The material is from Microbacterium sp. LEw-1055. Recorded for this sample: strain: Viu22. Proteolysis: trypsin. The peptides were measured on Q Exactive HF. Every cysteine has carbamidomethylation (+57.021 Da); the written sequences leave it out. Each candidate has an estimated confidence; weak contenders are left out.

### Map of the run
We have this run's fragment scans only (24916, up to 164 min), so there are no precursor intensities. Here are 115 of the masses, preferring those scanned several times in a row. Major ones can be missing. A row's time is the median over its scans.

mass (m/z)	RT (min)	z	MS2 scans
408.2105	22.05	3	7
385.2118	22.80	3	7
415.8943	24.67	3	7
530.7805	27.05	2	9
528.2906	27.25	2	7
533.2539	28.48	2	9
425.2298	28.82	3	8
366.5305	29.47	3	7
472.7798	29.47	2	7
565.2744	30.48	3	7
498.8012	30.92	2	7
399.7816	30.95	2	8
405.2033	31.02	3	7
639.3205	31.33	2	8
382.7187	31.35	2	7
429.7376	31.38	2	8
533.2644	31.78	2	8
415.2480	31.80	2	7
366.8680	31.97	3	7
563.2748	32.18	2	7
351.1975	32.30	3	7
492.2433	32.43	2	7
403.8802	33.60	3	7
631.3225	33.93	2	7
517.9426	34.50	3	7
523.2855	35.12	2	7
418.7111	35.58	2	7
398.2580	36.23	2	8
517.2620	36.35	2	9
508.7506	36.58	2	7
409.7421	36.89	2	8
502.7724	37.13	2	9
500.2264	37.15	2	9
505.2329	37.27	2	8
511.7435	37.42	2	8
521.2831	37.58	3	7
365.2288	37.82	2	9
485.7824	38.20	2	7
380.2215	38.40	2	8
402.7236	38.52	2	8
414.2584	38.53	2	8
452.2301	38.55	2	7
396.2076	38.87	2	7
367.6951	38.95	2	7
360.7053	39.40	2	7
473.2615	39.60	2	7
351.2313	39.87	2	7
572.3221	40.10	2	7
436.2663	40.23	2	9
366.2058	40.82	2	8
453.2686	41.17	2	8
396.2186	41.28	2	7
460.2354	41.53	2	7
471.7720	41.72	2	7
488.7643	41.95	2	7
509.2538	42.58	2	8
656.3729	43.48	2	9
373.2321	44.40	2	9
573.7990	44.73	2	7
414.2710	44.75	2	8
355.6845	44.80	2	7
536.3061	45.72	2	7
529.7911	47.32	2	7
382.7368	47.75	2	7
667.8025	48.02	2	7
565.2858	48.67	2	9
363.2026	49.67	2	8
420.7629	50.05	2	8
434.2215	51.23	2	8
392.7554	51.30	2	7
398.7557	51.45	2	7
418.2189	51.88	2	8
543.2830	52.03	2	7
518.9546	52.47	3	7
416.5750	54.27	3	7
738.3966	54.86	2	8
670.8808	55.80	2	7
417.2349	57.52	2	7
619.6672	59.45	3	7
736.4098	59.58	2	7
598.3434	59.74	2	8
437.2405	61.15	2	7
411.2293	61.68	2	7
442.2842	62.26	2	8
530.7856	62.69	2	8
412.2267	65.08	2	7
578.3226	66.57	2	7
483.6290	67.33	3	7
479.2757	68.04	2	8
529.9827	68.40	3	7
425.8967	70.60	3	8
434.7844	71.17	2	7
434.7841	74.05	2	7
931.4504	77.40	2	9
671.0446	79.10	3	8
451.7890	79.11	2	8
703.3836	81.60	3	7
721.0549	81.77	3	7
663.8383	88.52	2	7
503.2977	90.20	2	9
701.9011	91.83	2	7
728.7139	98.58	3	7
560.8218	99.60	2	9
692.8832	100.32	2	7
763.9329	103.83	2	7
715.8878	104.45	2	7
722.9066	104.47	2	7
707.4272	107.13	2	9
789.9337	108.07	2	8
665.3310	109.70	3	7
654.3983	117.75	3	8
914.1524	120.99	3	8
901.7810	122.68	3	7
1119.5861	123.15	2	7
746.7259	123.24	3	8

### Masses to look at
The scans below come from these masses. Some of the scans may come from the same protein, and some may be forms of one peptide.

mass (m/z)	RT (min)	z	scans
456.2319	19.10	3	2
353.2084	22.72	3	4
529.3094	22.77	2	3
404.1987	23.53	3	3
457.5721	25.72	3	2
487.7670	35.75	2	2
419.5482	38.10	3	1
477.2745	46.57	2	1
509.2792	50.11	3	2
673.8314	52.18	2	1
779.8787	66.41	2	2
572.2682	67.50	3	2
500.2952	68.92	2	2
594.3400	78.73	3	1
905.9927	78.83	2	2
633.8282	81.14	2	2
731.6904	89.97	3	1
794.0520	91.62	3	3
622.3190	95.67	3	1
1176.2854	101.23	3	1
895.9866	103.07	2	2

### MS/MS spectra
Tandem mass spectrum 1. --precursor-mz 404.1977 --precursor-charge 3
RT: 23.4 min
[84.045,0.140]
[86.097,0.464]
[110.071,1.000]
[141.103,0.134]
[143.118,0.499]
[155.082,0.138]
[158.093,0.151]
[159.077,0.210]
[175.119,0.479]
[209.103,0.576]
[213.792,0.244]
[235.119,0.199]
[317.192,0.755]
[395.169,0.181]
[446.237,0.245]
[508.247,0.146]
Leading candidate: AHEGLADAEAAR, 0.99
Fragment assignments: 84.045 [immonium E-H2O]; 86.097 [immonium L/I]; 110.071 [immonium H]; 158.093 [y1-NH3]; 175.119 [y1]; 209.103 [b2]; 317.192 [y3]; 395.169 [b4]; 446.237 [y4]; 508.247 [b5]

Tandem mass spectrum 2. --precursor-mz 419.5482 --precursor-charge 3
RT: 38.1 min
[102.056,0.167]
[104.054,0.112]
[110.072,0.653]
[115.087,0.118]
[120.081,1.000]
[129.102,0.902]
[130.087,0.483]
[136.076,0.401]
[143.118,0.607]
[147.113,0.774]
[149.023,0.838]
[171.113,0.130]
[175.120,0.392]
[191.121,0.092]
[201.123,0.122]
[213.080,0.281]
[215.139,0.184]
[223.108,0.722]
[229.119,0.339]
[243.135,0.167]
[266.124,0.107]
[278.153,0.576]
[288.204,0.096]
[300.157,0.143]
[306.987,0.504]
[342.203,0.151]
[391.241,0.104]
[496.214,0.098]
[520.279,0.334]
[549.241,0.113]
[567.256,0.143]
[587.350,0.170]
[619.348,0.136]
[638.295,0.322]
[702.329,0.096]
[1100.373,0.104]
Leading candidate: AGHTEAAVELMK, 0.99
Fragment assignments: 102.056 [immonium E]; 104.054 [immonium M]; 110.072 [immonium H]; 129.102 [y1-H2O]; 130.087 [y1-NH3]; 147.113 [y1]; 266.124 [b3]; 278.153 [y2]; 300.157 [int. AVE]; 342.203 [int. VEL]; 391.241 [y3]; 496.214 [b5]; 520.279 [y4]; 549.241 [b6-H2O]; 567.256 [b6]; 619.348 [y5]

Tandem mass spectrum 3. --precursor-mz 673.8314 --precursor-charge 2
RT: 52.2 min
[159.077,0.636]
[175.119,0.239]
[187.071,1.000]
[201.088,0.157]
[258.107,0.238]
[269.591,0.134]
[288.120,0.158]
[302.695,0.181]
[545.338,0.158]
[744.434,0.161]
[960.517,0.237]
Leading candidate: DAAESEAQVASLR, 0.99
Fragment assignments: 159.077 [a2]; 175.119 [y1]; 187.071 [b2]; 201.088 [int. AE]; 258.107 [b3]; 288.120 [int. AES]; 545.338 [y5]; 744.434 [y7]; 960.517 [y9]

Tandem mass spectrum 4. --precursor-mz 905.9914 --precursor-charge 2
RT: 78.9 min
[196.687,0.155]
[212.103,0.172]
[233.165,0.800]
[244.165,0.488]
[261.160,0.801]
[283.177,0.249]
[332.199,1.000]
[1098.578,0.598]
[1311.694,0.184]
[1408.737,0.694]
Leading candidate: FIAAPGGVGGLGNAALSNPK, 0.90
Fragment assignments: 212.103 [int. NP]; 233.165 [a2]; 244.165 [y2]; 261.160 [b2]; 332.199 [b3]; 1098.578 [y12]; 1311.694 [y15]; 1408.737 [y16]

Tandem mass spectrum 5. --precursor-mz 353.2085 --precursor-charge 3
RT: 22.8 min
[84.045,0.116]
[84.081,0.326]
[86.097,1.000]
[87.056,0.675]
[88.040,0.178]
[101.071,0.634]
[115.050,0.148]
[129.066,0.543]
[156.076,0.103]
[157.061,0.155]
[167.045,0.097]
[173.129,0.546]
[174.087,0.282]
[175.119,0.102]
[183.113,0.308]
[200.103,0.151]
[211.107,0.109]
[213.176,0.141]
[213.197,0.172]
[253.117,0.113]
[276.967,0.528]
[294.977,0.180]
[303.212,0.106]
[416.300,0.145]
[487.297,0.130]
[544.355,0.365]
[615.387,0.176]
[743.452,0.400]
Leading candidate: NSLGAAQLRK, 0.99
Fragment assignments: 84.045 [immonium Q-NH3]; 84.081 [immonium K-NH3]; 86.097 [immonium L/I]; 87.056 [a1]; 101.071 [immonium Q]; 174.087 [a2]; 200.103 [int. GAA]; 303.212 [y2]; 416.300 [y3]; 544.355 [y4]; 615.387 [y5]; 743.452 [y7]

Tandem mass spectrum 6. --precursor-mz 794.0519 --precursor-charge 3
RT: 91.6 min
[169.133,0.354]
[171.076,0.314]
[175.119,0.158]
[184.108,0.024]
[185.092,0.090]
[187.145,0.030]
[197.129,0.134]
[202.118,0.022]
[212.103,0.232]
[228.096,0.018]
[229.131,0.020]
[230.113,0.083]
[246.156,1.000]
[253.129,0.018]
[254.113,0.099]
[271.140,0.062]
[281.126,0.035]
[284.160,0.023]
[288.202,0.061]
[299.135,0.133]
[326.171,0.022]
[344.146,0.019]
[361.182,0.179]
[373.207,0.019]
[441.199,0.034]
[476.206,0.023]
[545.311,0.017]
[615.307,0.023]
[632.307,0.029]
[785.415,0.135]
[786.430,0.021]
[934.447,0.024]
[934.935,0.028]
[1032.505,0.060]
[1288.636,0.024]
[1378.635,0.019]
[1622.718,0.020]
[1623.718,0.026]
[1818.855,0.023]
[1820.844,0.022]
Leading candidate: GATSPVEDFTTGRFEPVLDDAR, 0.90
Fragment assignments: 169.133 [int. PV-CO]; 175.119 [y1]; 185.092 [int. SP]; 197.129 [int. PV]; 202.118 [a3]; 212.103 [b3-H2O]; 229.131 [y2-NH3]; 230.113 [b3]; 246.156 [y2]; 284.160 [int. SPV]; 299.135 [b4-H2O]; 326.171 [int. PVE]; 344.146 [int. VED]; 361.182 [y3]; 441.199 [int. PVED]; 476.206 [y4]; 785.415 [y7]; 934.447 [y16++]; 1032.505 [y18++]

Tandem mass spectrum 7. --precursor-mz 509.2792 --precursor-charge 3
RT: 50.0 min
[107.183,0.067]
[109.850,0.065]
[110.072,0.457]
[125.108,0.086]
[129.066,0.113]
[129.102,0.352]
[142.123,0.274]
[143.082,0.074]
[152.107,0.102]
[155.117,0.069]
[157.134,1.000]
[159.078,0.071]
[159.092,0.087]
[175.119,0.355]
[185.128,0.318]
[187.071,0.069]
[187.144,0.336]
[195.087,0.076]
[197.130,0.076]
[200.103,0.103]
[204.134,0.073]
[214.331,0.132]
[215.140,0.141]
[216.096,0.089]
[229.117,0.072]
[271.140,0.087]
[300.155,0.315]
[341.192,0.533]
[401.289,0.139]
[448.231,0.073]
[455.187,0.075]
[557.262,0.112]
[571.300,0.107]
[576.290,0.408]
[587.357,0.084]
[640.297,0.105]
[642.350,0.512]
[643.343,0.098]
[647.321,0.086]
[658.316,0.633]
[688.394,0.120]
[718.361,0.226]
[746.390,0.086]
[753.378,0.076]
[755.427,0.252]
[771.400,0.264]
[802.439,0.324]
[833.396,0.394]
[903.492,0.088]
Leading candidate: KEELAAILTSEHGK, 0.99
Fragment assignments: 110.072 [immonium H]; 129.102 [y1-H2O]; 204.134 [y2]; 341.192 [y3]; 455.187 [int. TSEH]; 557.262 [y5]; 571.300 [b5]; 640.297 [y6-H2O]; 642.350 [b6]; 658.316 [y6]; 753.378 [y7-H2O]; 755.427 [b7]; 771.400 [y7]

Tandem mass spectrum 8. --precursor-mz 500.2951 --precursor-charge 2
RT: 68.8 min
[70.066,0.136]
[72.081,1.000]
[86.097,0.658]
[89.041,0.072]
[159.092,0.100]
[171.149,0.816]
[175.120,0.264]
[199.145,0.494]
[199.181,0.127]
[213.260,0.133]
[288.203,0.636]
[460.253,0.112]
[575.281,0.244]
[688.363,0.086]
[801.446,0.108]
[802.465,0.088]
Leading candidate: VVLIDGDLR, 0.99
Fragment assignments: 72.081 [immonium V]; 86.097 [immonium L/I]; 171.149 [a2]; 175.120 [y1]; 199.145 [b2]; 288.203 [y2]; 460.253 [y4]; 575.281 [y5]; 688.363 [y6]; 801.446 [y7]

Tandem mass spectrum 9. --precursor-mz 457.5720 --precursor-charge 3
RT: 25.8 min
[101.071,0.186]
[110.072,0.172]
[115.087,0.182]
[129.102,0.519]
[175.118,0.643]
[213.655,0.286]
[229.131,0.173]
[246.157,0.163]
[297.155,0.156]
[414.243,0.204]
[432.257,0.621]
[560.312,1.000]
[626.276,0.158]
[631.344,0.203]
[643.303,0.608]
Leading candidate: IGKDDNPAQSVAR, 0.99
Fragment assignments: 101.071 [immonium Q]; 175.118 [y1]; 229.131 [y2-NH3]; 246.157 [y2]; 297.155 [int. PAQ]; 414.243 [y4-H2O]; 432.257 [y4]; 560.312 [y5]; 626.276 [b6-NH3]; 631.344 [y6]; 643.303 [b6]

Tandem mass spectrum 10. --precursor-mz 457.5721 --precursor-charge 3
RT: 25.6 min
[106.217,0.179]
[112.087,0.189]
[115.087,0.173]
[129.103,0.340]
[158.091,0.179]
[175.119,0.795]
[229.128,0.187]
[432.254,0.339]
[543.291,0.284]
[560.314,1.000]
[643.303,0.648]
Same precursor as scan 9 and at about the same time. Recurring here: scan 9's b6, y1, y4 and y5.
Leading candidate: IGKDDNPAQSVAR, 0.90
Fragment assignments: 112.087 [immonium R-NH3]; 158.091 [y1-NH3]; 175.119 [y1]; 229.128 [y2-NH3]; 432.254 [y4]; 543.291 [y5-NH3]; 560.314 [y5]; 643.303 [b6]

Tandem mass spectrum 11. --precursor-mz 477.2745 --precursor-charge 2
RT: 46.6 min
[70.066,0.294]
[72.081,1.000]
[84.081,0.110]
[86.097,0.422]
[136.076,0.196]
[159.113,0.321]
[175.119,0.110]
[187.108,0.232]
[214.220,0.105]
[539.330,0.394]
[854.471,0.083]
Leading candidate: VSVEPLGPR, 0.99
Fragment assignments: 70.066 [immonium P]; 72.081 [immonium V]; 86.097 [immonium L/I]; 159.113 [a2]; 175.119 [y1]; 187.108 [b2]; 539.330 [y5]; 854.471 [y8]

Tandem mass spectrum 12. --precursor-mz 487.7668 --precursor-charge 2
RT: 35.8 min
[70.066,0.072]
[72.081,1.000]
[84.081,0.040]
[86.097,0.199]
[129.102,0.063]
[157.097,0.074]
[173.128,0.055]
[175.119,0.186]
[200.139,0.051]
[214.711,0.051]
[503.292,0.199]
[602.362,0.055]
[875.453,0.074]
Leading candidate: VGDTVTNLR, 0.99
Fragment assignments: 72.081 [immonium V]; 86.097 [immonium L/I]; 129.102 [a2]; 157.097 [b2]; 175.119 [y1]; 503.292 [y4]; 602.362 [y5]; 875.453 [y8]

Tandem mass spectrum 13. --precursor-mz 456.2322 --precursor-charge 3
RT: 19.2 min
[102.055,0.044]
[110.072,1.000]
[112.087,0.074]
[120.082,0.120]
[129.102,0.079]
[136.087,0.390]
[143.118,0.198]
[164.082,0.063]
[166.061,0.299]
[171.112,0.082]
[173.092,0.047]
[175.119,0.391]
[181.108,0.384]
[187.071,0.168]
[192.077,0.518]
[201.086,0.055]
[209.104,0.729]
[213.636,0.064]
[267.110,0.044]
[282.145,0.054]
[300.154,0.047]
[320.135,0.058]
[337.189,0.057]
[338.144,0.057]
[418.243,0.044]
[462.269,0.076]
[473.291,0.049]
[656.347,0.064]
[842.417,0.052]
Relative to scan 1, the neutral mass is about 156.10 Da heavier. Recurring here: that scan's b2 and y1. Moved by the same mass: that scan's y3 to 473.291 (y4 here).
Leading candidate: AHEGLADAEAARR, 0.90
Fragment assignments: 102.055 [immonium E]; 110.072 [immonium H]; 112.087 [immonium R-NH3]; 143.118 [int. GL-CO]; 171.112 [int. GL]; 173.092 [int. AE-CO]; 175.119 [y1]; 181.108 [a2]; 187.071 [int. EG]; 201.086 [int. AE]; 209.104 [b2]; 282.145 [int. EGL-H2O]; 300.154 [int. EGL]; 320.135 [b3-H2O]; 337.189 [y6++]; 338.144 [b3]; 473.291 [y4]; 656.347 [y6-NH3]; 842.417 [y8-NH3]

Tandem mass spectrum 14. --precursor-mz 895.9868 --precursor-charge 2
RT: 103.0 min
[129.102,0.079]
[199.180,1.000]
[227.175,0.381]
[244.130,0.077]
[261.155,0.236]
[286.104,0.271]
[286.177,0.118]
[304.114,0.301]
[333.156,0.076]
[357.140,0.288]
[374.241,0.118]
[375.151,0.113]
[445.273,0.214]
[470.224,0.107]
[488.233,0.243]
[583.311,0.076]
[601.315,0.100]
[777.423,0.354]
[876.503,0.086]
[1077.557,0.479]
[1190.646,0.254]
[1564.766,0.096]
Leading candidate: LISDTAINSVANFALNK, 0.99
Fragment assignments: 129.102 [y1-H2O]; 199.180 [a2]; 227.175 [b2]; 244.130 [y2-NH3]; 261.155 [y2]; 286.104 [int. SDT-H2O]; 286.177 [int. TAI]; 304.114 [int. SDT]; 333.156 [int. ANF]; 374.241 [y3]; 375.151 [int. SDTA]; 445.273 [y4]; 583.311 [b6-H2O]; 601.315 [b6]; 777.423 [y7]; 876.503 [y8]; 1077.557 [y10]; 1190.646 [y11]; 1564.766 [y15]

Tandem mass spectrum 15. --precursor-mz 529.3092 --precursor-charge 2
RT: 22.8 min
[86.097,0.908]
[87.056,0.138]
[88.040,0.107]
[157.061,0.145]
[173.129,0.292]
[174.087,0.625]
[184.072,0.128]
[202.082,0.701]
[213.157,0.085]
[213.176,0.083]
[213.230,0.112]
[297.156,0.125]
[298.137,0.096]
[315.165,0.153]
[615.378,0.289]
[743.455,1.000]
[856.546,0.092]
Leading candidate: NSLGAAQLRK, 0.60
Fragment assignments: 86.097 [immonium L/I]; 87.056 [a1]; 174.087 [a2]; 184.072 [b2-H2O]; 202.082 [b2]; 297.156 [b3-H2O]; 298.137 [b3-NH3]; 315.165 [b3]; 743.455 [y7]; 856.546 [y8]

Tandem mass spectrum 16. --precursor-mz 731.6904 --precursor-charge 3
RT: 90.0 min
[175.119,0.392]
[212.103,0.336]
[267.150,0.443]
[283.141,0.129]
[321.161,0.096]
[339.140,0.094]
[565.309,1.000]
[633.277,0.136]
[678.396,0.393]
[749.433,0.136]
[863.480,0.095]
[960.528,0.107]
Leading candidate: FFGSGHPLSGMDPNALGAVYR, 0.90
Fragment assignments: 175.119 [y1]; 212.103 [int. PN]; 267.150 [a2]; 283.141 [int. PNA]; 339.140 [int. GSGH]; 565.309 [y5]; 633.277 [b6]; 678.396 [y6]; 749.433 [y7]; 863.480 [y8]; 960.528 [y9]

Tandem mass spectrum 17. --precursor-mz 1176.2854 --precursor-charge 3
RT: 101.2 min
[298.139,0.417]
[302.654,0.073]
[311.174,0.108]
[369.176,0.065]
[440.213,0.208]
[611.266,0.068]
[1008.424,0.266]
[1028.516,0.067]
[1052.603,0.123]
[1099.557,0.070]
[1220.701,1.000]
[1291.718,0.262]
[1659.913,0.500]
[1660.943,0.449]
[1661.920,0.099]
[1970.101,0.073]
Leading candidate: KEDVLTAAEAASAAASAPAAAPEAAAPAPAALEVSPLR, 0.60
Fragment assignments: 298.139 [int. APE]; 369.176 [int. AAPE]; 440.213 [int. PEAAA]; 1028.516 [b10]; 1052.603 [y10]; 1099.557 [b11]; 1220.701 [y12]; 1291.718 [y13]; 1659.913 [y17]; 1970.101 [y21]

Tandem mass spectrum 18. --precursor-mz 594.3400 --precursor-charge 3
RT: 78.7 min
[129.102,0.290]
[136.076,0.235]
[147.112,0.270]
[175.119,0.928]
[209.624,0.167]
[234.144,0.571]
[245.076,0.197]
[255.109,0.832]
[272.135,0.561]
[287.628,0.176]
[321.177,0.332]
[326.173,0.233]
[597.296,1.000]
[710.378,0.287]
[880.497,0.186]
Leading candidate: DRPLDILGEGTAVIRR, 0.90
Fragment assignments: 175.119 [y1]; 255.109 [b2-NH3]; 272.135 [b2]; 597.296 [b5]; 710.378 [b6]; 880.497 [b8]

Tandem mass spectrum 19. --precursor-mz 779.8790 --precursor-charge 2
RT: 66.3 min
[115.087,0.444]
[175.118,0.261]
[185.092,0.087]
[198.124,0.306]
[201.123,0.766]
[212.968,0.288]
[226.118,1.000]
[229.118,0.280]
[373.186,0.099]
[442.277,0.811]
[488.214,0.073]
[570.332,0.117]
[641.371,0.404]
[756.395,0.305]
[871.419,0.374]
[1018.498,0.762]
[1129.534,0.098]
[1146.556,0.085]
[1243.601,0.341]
Leading candidate: DLSPQFDDAQPAVR, 0.99
Fragment assignments: 175.118 [y1]; 185.092 [int. SP]; 198.124 [int. PQ-CO]; 201.123 [a2]; 226.118 [int. PQ]; 229.118 [b2]; 373.186 [int. PQF]; 442.277 [y4]; 488.214 [int. PQFD]; 570.332 [y5]; 641.371 [y6]; 756.395 [y7]; 871.419 [y8]; 1018.498 [y9]; 1129.534 [y10-NH3]; 1146.556 [y10]; 1243.601 [y11]

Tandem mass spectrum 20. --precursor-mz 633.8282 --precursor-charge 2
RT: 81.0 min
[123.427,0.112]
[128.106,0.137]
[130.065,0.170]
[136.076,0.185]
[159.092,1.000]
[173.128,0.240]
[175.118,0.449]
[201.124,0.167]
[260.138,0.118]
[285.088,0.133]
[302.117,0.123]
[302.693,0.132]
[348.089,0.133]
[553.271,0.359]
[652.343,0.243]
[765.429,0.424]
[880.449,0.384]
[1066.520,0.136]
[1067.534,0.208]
Leading candidate: VTWDLVYQSR, 0.99
Fragment assignments: 136.076 [immonium Y]; 159.092 [immonium W]; 173.128 [a2]; 175.118 [y1]; 201.124 [b2]; 553.271 [y4]; 652.343 [y5]; 765.429 [y6]; 880.449 [y7]; 1066.520 [y8]

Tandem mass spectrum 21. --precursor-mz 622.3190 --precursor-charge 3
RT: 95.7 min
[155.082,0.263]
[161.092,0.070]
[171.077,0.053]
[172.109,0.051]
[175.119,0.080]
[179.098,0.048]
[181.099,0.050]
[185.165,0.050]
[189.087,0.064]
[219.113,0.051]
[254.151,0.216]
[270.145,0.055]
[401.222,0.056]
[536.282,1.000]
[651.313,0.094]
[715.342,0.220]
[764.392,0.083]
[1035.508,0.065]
Leading candidate: TSVPGVFAAGDVIDPTYR, 0.90
Fragment assignments: 155.082 [int. PG]; 161.092 [a2]; 171.077 [b2-H2O]; 175.119 [y1]; 189.087 [b2]; 219.113 [int. FA]; 254.151 [int. VPG]; 270.145 [b3-H2O]; 401.222 [int. PGVF]; 536.282 [y4]; 651.313 [y5]; 764.392 [y6]; 1035.508 [y9]

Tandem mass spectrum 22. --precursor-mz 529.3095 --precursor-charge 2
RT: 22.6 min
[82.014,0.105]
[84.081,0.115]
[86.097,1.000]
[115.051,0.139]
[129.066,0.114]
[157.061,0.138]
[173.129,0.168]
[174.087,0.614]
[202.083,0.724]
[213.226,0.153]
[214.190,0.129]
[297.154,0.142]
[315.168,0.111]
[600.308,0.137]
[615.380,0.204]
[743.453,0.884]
Leading candidate: NSLGAAQLRK, 0.60
Fragment assignments: 84.081 [immonium K-NH3]; 86.097 [immonium L/I]; 129.066 [int. GA]; 174.087 [a2]; 202.083 [b2]; 297.154 [b3-H2O]; 315.168 [b3]; 743.453 [y7]

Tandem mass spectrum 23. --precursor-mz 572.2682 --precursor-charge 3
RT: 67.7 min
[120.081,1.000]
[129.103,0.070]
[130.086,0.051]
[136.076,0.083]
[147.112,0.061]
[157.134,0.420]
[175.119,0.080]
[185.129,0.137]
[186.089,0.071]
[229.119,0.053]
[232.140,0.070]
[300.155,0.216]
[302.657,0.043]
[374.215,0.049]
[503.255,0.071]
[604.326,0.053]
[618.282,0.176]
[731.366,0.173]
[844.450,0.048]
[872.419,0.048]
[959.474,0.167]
Leading candidate: unidentified

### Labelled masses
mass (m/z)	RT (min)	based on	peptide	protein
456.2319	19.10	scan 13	AHEGLADAEAARR	Uncharacterized protein (A0A4Y3QJJ1)
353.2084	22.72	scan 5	NSLGAAQLRK	-
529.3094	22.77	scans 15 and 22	NSLGAAQLRK (uncertain)	-
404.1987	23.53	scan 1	AHEGLADAEAAR	Uncharacterized protein (A0A4Y3QJJ1)
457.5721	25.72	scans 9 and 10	IGKDDNPAQSVAR	-
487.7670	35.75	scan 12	VGDTVTNLR	-
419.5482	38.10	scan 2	AGHTEAAVELMK	-
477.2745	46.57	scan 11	VSVEPLGPR	-
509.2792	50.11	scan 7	KEELAAILTSEHGK	-
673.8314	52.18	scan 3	DAAESEAQVASLR	-
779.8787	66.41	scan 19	DLSPQFDDAQPAVR	-
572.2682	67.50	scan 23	unassigned	-
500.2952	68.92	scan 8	VVLIDGDLR	-
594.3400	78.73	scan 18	DRPLDILGEGTAVIRR	-
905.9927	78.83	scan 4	FIAAPGGVGGLGNAALSNPK	-
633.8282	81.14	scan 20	VTWDLVYQSR	-
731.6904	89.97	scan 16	FFGSGHPLSGMDPNALGAVYR	secD
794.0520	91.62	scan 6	GATSPVEDFTTGRFEPVLDDAR	-
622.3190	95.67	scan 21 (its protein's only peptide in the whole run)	TSVPGVFAAGDVIDPTYR	trxB (rests on one peptide)
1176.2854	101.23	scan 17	KEDVLTAAEAASAAASAPAAAPEAAAPAPAALEVSPLR (uncertain)	-
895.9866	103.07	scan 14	LISDTAINSVANFALNK	-

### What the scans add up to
- Scans 1 and 13: 2 peptides of Uncharacterized protein (MTE01_15110, A0A4Y3QJJ1, Microbacterium testaceum). These scans cover residues 36-48 of its 357 residues.